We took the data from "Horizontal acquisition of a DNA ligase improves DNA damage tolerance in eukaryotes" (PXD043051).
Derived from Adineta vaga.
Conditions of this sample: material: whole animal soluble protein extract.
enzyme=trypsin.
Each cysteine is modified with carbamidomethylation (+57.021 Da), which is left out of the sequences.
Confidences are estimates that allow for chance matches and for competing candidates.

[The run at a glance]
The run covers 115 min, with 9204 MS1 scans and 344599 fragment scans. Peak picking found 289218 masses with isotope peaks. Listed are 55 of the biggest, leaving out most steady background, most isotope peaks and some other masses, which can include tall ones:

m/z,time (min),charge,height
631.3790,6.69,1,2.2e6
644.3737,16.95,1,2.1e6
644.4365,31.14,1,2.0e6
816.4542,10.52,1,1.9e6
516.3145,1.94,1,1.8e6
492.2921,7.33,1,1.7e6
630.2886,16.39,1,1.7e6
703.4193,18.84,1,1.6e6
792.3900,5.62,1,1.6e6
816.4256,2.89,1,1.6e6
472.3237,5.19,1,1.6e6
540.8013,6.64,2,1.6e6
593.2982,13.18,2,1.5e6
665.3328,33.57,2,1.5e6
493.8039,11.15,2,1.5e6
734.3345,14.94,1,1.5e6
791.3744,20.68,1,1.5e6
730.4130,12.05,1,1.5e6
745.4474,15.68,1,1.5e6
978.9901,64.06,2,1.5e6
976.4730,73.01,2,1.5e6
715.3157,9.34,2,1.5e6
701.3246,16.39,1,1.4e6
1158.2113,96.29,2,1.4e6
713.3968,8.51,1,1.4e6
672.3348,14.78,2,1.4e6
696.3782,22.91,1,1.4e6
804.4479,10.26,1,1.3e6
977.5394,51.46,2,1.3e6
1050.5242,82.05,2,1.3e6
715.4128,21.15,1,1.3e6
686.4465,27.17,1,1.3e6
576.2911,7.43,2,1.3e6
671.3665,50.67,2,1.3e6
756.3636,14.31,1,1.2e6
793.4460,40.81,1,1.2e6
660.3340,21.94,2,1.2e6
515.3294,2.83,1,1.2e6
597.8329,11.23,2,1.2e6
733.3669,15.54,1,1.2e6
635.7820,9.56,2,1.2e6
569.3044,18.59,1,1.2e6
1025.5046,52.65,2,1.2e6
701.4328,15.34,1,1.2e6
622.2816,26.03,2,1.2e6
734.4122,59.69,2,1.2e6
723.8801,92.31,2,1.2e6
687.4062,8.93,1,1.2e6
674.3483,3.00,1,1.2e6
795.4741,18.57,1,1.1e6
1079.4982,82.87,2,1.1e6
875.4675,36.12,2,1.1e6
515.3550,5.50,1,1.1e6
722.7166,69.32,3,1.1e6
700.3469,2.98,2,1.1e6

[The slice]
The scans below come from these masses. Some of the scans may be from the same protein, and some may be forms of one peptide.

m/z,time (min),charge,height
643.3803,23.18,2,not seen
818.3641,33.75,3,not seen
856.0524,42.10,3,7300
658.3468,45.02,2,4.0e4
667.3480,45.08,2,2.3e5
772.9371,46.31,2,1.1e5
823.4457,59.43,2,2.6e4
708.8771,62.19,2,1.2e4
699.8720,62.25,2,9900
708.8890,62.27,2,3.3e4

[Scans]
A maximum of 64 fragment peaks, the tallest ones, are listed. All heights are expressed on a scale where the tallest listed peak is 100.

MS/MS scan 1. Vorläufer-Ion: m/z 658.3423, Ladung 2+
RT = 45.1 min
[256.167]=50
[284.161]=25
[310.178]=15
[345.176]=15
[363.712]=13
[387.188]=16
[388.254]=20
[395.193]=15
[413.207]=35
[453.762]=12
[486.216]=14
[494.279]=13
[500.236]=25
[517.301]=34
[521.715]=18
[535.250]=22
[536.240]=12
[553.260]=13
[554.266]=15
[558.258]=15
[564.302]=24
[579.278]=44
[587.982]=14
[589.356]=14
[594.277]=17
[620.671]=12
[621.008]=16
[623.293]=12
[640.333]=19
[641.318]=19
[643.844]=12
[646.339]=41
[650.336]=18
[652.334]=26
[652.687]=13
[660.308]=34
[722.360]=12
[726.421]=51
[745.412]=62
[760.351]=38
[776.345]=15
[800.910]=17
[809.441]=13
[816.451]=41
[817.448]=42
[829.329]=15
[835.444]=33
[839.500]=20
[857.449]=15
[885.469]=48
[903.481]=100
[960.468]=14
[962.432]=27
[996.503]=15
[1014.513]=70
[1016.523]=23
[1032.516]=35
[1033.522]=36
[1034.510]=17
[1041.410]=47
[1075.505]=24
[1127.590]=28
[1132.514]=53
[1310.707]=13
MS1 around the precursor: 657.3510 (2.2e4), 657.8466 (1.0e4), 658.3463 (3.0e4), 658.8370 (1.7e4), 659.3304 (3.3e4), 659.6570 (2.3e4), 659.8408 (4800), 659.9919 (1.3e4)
Peak labels:
y3 +QIK	388.25
y4 +E	517.30
y5 +E	646.34
y6 +V	745.41
y7 +A	816.45
y8 +S	903.48
y9 +E(-18.01)	1014.51
y10 +I	1127.59
y10^2	564.30
b4	413.21
b5 +S	500.24
y8-H2O	885.47
y9-H2O	996.50
b3-H2O	284.16
b4-H2O	395.19
b6-H2O	553.26
b7-H2O	652.33
internal SAVE	387.19
y7 M+1	817.45
Ranking:
1) STIE(-18.01)SAVEEQIK | fairly high, 85%
From: a variant or close relative of Uncharacterized protein (EDS130_LOCUS7550, A0A816DKD6, Adineta ricciae)

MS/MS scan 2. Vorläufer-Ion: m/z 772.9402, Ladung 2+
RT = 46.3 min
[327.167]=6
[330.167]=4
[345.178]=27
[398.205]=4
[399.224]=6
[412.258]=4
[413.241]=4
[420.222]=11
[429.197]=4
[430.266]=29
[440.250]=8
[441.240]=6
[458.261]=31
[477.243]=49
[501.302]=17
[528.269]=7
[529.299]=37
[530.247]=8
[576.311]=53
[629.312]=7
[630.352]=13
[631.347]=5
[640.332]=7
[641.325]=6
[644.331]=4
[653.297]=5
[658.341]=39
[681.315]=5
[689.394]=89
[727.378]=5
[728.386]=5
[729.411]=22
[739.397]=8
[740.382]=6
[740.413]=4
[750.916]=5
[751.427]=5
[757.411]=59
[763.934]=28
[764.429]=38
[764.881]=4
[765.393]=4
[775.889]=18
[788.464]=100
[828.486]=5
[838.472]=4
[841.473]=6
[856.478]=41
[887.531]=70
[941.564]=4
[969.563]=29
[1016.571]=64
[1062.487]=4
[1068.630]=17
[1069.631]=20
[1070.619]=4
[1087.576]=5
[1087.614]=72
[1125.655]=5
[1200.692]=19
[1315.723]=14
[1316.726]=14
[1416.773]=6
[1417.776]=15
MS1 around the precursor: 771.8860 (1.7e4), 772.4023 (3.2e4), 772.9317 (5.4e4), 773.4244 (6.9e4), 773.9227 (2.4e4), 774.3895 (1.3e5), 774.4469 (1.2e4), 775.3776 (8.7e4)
Peak labels:
y4	420.22
y5 +G	477.24
y6 +V	576.31
y7 +L	689.39
y8 +V	788.46
y9 +V	887.53
y10 +E	1016.57
y11 +A	1087.61
y12 +I	1200.69
y13 +D	1315.72
y14 +T	1416.77
b3 +KTD	345.18
b4 +I	458.26
b5 +A	529.30
b6 +E	658.34
b7 +V	757.41
b8 +V	856.48
b9 +L	969.56
b10 +V	1068.63
b11 +G	1125.66
b3-H2O	327.17
b4-H2O	440.25
b6-H2O	640.33
b7-H2O	739.40
b7-NH3	740.38
b8-H2O	838.47
a4	430.27
a5	501.30
a7	729.41
a8	828.49
a9	941.56
precursor-H2O^2	763.93
precursor-NH3^2	764.43
internal TDI	330.17
internal AEVV	399.22
internal IAEV	413.24
internal DIAE	429.20
b10 M+1	1069.63
y13 M+1	1316.73
Ranking:
1) KTDIAEVVLVGGSTR | high, 99%
From: a variant or close relative of Uncharacterized protein (EDS130_LOCUS7550, A0A816DKD6, Adineta ricciae)

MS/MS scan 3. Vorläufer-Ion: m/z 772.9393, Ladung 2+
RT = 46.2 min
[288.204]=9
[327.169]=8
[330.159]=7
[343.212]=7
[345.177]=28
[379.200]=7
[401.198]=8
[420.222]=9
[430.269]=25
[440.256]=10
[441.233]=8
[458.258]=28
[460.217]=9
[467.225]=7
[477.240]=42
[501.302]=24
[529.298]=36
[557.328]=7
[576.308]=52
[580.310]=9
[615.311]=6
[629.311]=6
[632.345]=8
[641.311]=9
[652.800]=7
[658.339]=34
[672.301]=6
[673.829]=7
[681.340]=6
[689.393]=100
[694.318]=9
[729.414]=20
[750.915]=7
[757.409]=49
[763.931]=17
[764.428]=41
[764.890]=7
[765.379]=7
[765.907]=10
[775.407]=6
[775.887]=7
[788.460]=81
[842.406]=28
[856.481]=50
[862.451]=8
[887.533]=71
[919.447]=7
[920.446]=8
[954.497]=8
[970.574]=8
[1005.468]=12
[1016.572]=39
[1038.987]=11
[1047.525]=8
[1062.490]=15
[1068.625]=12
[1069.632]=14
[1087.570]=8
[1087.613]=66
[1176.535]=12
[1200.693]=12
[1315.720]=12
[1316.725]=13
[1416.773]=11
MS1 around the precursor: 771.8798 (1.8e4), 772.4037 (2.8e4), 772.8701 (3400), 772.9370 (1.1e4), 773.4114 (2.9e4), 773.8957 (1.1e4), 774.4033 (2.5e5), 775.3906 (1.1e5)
Same precursor as scan 2 and at about the same time. Recurring here: scan 2's y7, y8, y9, y10, y11, y12, y13 and y14.
Peak labels:
y4	420.22
y5 +G	477.24
y6 +V	576.31
y7 +L	689.39
y8 +V	788.46
y9 +V	887.53
y10 +E	1016.57
y11 +A	1087.61
y12 +I	1200.69
y13 +D	1315.72
y14 +T	1416.77
b3 +KTD	345.18
b4 +I	458.26
b5 +A	529.30
b6 +E	658.34
b7 +V	757.41
b8 +V	856.48
b10 +LV	1068.63
y5-NH3	460.22
b3-H2O	327.17
b4-H2O	440.26
b4-NH3	441.23
b6-NH3	641.31
a4	430.27
a5	501.30
a7	729.41
precursor-H2O^2	763.93
precursor-NH3^2	764.43
b10 M+1	1069.63
y13 M+1	1316.73
Ranking:
1) KTDIAEVVLVGGSTR | high, 99%
From: a variant or close relative of Uncharacterized protein (EDS130_LOCUS7550, A0A816DKD6, Adineta ricciae)

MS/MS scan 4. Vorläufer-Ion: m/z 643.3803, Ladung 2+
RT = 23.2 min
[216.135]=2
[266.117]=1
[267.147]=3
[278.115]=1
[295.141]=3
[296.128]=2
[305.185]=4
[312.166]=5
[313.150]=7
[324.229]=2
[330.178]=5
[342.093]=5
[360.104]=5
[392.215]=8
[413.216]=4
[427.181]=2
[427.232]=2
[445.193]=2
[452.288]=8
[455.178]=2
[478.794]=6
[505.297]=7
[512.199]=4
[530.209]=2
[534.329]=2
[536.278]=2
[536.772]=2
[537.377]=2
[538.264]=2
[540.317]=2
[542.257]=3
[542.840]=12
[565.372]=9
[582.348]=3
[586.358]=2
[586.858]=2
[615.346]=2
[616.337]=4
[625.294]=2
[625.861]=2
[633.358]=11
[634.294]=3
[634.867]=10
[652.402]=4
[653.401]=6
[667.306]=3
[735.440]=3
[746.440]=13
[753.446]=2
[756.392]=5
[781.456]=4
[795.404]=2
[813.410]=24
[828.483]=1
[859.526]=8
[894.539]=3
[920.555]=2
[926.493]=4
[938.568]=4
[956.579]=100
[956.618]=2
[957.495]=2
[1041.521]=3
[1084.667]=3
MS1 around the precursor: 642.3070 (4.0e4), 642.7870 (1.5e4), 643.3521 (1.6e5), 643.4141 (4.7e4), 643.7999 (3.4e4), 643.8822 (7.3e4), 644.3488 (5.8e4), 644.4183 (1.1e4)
Peak labels:
y3 +TGK	305.19
y4 +S	392.22
y5 +I	505.30
y6 +Q	633.36
y7 +I	746.44
y8 +I	859.53
y9 +P	956.58
y9^2	478.79
y10 +K	1084.67
y10^2	542.84
y11^2 +S	586.36
b3 +NSK	330.18
b4 +P	427.23
b5 +I	540.32
b6 +I	653.40
b7 +Q	781.46
b8 +I	894.54
y6-H2O	615.35
y6-NH3	616.34
y9-H2O	938.57
y10-NH3^2	534.33
b3-H2O	312.17
b3-NH3	313.15
precursor-NH3^2	634.87
internal SK	216.14
internal PII	324.23
internal PIIQ	452.29
internal PIIQI	565.37
internal PIIQIS	652.40
y11^2 M+1	586.86
Ranking:
1) NSKPIIQISTGK | high, 99%
From: a variant or close relative of Uncharacterized protein (EDS130_LOCUS7550, A0A816DKD6, Adineta ricciae)
Looks chimeric with: EDDLGLTEHEK, charge 2, m/z 643.30; its peaks: b3 360.10, y3 413.22, b5 530.21, y4 542.26, y6 756.39, y7 813.41, y8 926.49, y9 1041.52

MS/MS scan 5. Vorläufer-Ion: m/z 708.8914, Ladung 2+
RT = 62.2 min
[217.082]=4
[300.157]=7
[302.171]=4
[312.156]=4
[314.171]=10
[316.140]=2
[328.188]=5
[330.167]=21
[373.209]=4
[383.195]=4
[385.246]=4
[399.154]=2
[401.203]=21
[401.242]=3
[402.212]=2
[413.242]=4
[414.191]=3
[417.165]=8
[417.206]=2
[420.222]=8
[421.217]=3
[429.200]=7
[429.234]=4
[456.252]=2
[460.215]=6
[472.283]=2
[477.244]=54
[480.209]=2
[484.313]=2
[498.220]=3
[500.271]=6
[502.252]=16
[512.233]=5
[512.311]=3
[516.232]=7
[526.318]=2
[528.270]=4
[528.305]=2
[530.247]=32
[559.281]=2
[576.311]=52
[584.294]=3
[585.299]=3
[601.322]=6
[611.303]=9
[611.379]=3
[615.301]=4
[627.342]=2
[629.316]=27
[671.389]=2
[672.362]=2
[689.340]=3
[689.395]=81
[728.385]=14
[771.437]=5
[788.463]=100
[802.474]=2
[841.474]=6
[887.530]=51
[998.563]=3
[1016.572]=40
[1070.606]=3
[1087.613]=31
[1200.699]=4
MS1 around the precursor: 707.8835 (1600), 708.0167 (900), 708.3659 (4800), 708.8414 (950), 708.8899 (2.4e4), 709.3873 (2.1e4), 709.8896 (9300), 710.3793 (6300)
Relative to scan 3, the neutral mass is about 128.10 Da lighter. Shared peaks include that scan's y5, y6, y7, y8, y9, y10, y11 and y12. Moved by the same mass: that scan's b3 to 217.08 (b2 here), b4 to 330.17 (b3 here), b5 to 401.20 (b4 here), b6 to 530.25 (b5 here), b7 to 629.32 (b6 here).
Peak labels:
y4	420.22
y5 +G	477.24
y6 +V	576.31
y7 +L	689.40
y8 +V	788.46
y9 +V	887.53
y10 +E	1016.57
y11 +A	1087.61
y12 +I	1200.70
b2 +TD	217.08
b3 +I	330.17
b4 +A	401.20
b5 +E	530.25
b6 +V	629.32
b7 +V	728.39
b8 +L	841.47
y4-H2O	402.21
y5-NH3	460.22
y6-NH3	559.28
y7-H2O	671.39
y8-NH3	771.44
y10-H2O	998.56
b3-H2O	312.16
b4-H2O	383.20
b5-H2O	512.23
b6-H2O	611.30
a3	302.17
a4	373.21
a5	502.25
a6	601.32
internal DIA	300.16
internal IAE	314.17
internal EVV	328.19
internal IAEV	413.24
internal DIAE	429.20
Ranking:
1) TDIAEVVLVGGSTR | high, 99%
From: a variant or close relative of Uncharacterized protein (EDS130_LOCUS7550, A0A816DKD6, Adineta ricciae)

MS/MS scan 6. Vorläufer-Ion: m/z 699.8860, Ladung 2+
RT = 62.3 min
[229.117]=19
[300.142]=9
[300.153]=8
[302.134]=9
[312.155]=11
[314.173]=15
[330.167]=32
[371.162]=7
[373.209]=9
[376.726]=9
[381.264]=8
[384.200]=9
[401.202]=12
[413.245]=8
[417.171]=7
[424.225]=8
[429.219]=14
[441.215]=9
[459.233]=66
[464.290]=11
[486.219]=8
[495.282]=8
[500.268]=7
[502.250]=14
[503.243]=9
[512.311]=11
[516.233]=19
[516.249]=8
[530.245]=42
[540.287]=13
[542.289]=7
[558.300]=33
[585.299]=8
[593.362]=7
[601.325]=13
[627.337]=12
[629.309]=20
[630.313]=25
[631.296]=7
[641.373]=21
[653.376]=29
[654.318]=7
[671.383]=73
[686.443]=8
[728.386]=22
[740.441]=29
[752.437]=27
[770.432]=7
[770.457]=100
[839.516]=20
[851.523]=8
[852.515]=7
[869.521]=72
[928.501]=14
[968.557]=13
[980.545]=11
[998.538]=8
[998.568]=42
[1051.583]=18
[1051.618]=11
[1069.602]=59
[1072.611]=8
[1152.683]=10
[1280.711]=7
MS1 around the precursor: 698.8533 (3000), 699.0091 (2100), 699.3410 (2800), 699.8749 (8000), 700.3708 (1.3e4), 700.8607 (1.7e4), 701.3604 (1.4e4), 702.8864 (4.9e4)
Compared with scan 5, this peptide measures about 18.01 Da lighter. Recurring here: scan 5's b3, b4, b5, b6 and b7. Moved by the same mass: scan 5's y5 to 459.23, y6 to 558.30, y7 to 671.38, y8 to 770.46, y9 to 869.52.
Peak labels:
y5	459.23
y6 +V	558.30
y7 +L	671.38
y8 +V	770.46
y9 +V	869.52
y10 +E	998.57
y11 +A	1069.60
b3 +TDI	330.17
b4 +A	401.20
b5 +E	530.25
b6 +V	629.31
b7 +V	728.39
y4-H2O	384.20
y5-H2O	441.22
y6-H2O	540.29
y7-H2O	653.38
y8-H2O	752.44
y8-H2O^2	376.73
y9-H2O	851.52
y10-H2O	980.55
y11-H2O	1051.58
b3-H2O	312.16
a4	373.21
a5	502.25
internal DI	229.12
internal DIA	300.15
internal IAE	314.17
Ranking:
1) TDIAEVVLVGGST(-18.01)R | low, 50%
2) TDIAEVVLVGGS(-18.01)TR | very low, 35%
The fragments leave the site open.
From: a variant or close relative of Uncharacterized protein (EDS130_LOCUS7550, A0A816DKD6, Adineta ricciae)

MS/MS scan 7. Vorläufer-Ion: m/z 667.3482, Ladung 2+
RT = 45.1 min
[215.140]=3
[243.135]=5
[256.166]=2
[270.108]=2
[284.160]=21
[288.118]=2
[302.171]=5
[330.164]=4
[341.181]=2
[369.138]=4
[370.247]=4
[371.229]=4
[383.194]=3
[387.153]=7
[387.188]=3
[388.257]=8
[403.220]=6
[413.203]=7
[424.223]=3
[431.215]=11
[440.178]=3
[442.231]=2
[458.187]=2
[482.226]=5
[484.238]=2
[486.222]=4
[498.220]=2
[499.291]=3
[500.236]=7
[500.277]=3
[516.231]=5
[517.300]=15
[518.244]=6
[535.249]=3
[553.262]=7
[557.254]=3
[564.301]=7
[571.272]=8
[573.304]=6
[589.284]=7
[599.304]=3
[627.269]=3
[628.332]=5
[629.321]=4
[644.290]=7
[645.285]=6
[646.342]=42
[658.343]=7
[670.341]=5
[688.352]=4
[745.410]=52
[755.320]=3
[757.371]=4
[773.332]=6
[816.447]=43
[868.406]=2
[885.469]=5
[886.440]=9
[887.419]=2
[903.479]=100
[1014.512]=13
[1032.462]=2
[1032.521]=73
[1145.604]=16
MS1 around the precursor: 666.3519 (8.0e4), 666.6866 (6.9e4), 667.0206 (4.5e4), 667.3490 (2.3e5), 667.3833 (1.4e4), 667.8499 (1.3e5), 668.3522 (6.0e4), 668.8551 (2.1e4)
Relative to scan 1, this peptide measures about 18.01 Da heavier. The peaks in common include that scan's y3, y4, y5, y6, y7 and y8. Shifted by that mass, divided by the ion's charge: that scan's b4 to 431.22, b5 to 518.24, y9 to 1032.52, y10 to 1145.60, y10^2 to 573.30.
Peak labels:
y3 +QIK	388.26
y4 +E	517.30
y5 +E	646.34
y6 +V	745.41
y7 +A	816.45
y8 +S	903.48
y9 +E	1032.52
y10 +I	1145.60
y10^2	573.30
b3 +STI	302.17
b4 +E	431.22
b5 +S	518.24
b6 +A	589.28
b7 +V	688.35
y3-H2O	370.25
y3-NH3	371.23
y4-H2O	499.29
y4-NH3	500.28
y5-H2O	628.33
y5-NH3	629.32
y8-H2O	885.47
y9-H2O	1014.51
y10-H2O^2	564.30
b3-H2O	284.16
b4-H2O	413.20
b5-H2O	500.24
b6-H2O	571.27
b7-H2O	670.34
a4	403.22
precursor-H2O^2	658.34
internal TI	215.14
internal IE	243.14
internal ESA-H2O	270.11
internal ESA	288.12
internal IES	330.16
internal EEQ-H2O	369.14
internal EEQ	387.15
internal ESAV	387.19
internal VEEQ	486.22
Ranking:
1) STIESAVEEQIK | high, 99%
From: a variant or close relative of Uncharacterized protein (EDS130_LOCUS7550, A0A816DKD6, Adineta ricciae)

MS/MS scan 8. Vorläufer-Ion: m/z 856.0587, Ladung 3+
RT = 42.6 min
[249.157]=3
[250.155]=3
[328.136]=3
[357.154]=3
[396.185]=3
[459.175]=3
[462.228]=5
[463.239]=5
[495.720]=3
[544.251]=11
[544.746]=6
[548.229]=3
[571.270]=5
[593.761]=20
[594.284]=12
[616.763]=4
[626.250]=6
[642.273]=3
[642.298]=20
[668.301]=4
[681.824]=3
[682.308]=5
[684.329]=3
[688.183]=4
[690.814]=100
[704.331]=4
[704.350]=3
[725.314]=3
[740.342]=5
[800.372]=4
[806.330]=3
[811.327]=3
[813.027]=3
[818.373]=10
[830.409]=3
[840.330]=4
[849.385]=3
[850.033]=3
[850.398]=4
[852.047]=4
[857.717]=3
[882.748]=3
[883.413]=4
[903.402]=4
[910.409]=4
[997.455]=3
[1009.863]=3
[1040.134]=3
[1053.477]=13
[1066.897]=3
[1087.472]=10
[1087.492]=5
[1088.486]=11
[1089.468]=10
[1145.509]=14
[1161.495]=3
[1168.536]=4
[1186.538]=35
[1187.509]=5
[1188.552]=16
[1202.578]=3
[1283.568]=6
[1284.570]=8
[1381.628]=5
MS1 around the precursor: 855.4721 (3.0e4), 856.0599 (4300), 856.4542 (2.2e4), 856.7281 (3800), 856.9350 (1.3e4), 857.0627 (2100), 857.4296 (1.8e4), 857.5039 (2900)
Peak labels:
y10	1089.47
y11^2 +P	593.76
y12 +P	1283.57
y12^2	642.30
y13^2 +P	690.81
y14^2 +V	740.34
y25^2	1145.51
b4	462.23
b13	1087.47
b14 +V	1186.54
b14-H2O	1168.54
a2	249.16
precursor-NH3^3	850.40
y12 M+1	1284.57
Ranking:
1) LYGQGGGPGGAGDVPPPPPHGHDDDSL | fairly high, 90%
From: a variant or close relative of Uncharacterized protein (EDS130_LOCUS7550, A0A816DKD6, Adineta ricciae)

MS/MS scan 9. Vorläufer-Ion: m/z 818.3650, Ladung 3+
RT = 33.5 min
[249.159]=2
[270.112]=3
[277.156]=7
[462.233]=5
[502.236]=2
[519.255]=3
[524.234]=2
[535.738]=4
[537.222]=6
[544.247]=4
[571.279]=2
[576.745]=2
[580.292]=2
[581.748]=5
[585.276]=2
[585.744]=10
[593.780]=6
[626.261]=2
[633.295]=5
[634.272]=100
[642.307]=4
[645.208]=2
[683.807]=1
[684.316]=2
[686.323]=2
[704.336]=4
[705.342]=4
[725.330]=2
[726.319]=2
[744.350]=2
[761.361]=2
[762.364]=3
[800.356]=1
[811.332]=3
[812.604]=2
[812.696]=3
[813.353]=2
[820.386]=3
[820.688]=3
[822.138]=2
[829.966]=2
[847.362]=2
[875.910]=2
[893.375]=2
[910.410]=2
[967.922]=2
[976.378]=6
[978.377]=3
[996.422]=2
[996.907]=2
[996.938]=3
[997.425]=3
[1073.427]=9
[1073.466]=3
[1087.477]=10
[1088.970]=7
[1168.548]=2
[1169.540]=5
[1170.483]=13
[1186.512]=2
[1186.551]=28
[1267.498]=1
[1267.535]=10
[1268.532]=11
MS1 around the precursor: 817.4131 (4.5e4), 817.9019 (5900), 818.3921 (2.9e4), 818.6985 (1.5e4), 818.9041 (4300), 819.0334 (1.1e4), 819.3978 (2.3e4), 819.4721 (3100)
Against scan 8, this peptide measures about 113.08 Da lighter. The peaks in common include scan 8's b4, b13 and b14. Shifted by that mass, divided by the ion's charge: that scan's y10 to 976.38 (y9 here), y11^2 to 537.22 (y10^2 here), y12 to 1170.48 (y11 here), y12^2 to 585.74 (y11^2 here), y13^2 to 634.27 (y12^2 here).
Peak labels:
y6	645.21
y9 +PPH	976.38
y10 +P	1073.43
y10^2	537.22
y11 +P	1170.48
y11^2	585.74
y12 +P	1267.54
y12^2	634.27
y13^2 +V	683.81
y21^2	967.92
y22^2 +G	996.42
y24^2 +GQ	1088.97
y24^3	726.32
b2 +LY	277.16
b4 +GQ	462.23
b5 +G	519.26
b7 +GG	633.30
b13	1087.48
b14 +V	1186.55
y11-H2O^2	576.75
b5-NH3	502.24
b14-H2O	1168.55
b14-NH3	1169.54
a2	249.16
precursor-NH3^3	812.70
y12 M+1	1268.53
Ranking:
1) LYGQGGGPGGAGDVPPPPPHGHDDDS | fairly high, 90%
From: a variant or close relative of Uncharacterized protein (EDS130_LOCUS7550, A0A816DKD6, Adineta ricciae)

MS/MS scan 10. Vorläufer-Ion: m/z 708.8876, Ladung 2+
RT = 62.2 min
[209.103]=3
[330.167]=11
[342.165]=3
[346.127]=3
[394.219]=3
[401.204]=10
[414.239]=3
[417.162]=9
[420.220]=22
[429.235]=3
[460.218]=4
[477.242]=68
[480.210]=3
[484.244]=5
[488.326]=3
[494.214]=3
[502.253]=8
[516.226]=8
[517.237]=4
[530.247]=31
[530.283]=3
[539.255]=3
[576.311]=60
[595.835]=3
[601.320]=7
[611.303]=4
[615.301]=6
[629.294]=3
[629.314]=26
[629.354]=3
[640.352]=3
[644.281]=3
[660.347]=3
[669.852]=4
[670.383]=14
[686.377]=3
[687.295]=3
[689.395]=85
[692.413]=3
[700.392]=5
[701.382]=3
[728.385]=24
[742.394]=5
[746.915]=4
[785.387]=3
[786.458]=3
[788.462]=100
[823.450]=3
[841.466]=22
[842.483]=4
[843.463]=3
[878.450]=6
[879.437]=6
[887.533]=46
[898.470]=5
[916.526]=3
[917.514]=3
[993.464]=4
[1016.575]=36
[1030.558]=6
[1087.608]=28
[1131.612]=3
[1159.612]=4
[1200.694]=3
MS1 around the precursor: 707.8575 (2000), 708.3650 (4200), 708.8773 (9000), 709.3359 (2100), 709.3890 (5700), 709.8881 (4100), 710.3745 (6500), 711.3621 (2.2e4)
Same precursor as scan 5 and at about the same time. Shared peaks include scan 5's y5, y6, y7, y8, y9, y10, y11 and y12.
Peak labels:
y4	420.22
y5 +G	477.24
y6 +V	576.31
y7 +L	689.40
y8 +V	788.46
y9 +V	887.53
y10 +E	1016.58
y11 +A	1087.61
y12 +I	1200.69
b3 +TDI	330.17
b4 +A	401.20
b5 +E	530.25
b6 +V	629.31
b7 +V	728.39
b8 +L	841.47
y5-NH3	460.22
b6-H2O	611.30
b8-H2O	823.45
a5	502.25
a6	601.32
a7	700.39
Ranking:
1) TDIAEVVLVGGSTR | high, 99%
From: a variant or close relative of Uncharacterized protein (EDS130_LOCUS7550, A0A816DKD6, Adineta ricciae)

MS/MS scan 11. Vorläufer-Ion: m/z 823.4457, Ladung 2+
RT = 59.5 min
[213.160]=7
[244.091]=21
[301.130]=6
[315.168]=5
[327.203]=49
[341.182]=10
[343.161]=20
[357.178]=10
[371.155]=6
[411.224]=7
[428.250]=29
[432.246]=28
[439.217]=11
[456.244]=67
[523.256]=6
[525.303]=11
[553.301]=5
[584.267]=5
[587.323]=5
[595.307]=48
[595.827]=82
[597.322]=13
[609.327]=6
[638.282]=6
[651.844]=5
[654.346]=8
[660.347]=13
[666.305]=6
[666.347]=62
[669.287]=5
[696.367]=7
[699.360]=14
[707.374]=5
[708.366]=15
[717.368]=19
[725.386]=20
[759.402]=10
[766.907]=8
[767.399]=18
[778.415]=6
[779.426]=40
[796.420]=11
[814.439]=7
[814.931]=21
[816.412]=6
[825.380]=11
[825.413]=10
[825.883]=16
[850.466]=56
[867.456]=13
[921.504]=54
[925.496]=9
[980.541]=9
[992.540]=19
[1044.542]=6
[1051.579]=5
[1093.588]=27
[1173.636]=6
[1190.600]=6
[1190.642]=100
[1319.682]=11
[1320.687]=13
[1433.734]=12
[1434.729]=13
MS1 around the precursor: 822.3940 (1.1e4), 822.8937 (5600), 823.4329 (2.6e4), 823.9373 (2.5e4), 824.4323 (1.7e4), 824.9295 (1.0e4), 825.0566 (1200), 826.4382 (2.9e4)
Peak labels:
y4	432.25
y5 +Y	595.31
y6 +A	666.35
y7 +I	779.43
y8 +A	850.47
y9 +A	921.50
y10 +A	992.54
y15^2	766.91
b6	654.35
b7 +A	725.39
b8 +A	796.42
b9 +A	867.46
b10 +I	980.54
b11 +A	1051.58
b7-H2O	707.37
b8-H2O	778.42
precursor-H2O^2	814.44
precursor-NH3^2	814.93
internal AAAI	327.20
internal INE	357.18
Ranking:
1) LINEPSAAAIAYGLDK | high, 99%
From: a variant or close relative of Uncharacterized protein (EDS130_LOCUS7550, A0A816DKD6, Adineta ricciae)

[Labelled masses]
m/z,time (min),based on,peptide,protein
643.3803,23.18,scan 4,NSKPIIQISTGK,a variant or close relative of Uncharacterized protein (A0A816DKD6)
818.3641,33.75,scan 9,LYGQGGGPGGAGDVPPPPPHGHDDDS,a variant or close relative of Uncharacterized protein (A0A816DKD6)
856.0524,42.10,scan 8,LYGQGGGPGGAGDVPPPPPHGHDDDSL,a variant or close relative of Uncharacterized protein (A0A816DKD6)
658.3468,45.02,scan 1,STIE(-18.01)SAVEEQIK,a variant or close relative of Uncharacterized protein (A0A816DKD6)
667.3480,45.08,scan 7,STIESAVEEQIK,a variant or close relative of Uncharacterized protein (A0A816DKD6)
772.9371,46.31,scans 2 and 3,KTDIAEVVLVGGSTR,a variant or close relative of Uncharacterized protein (A0A816DKD6)
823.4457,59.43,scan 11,LINEPSAAAIAYGLDK,a variant or close relative of Uncharacterized protein (A0A816DKD6)
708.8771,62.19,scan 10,TDIAEVVLVGGSTR,a variant or close relative of Uncharacterized protein (A0A816DKD6)
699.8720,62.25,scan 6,TDIAEVVLVGGST(-18.01)R (site uncertain),a variant or close relative of Uncharacterized protein (A0A816DKD6)
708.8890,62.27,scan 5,TDIAEVVLVGGSTR,a variant or close relative of Uncharacterized protein (A0A816DKD6)

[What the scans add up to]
- Scans 1, 2, 3, 4, 5, 6, 7, 8, 9, 10 and 11: 7 peptides of Uncharacterized protein (EDS130_LOCUS7550, A0A816DKD6, Adineta ricciae) or of its close relatives.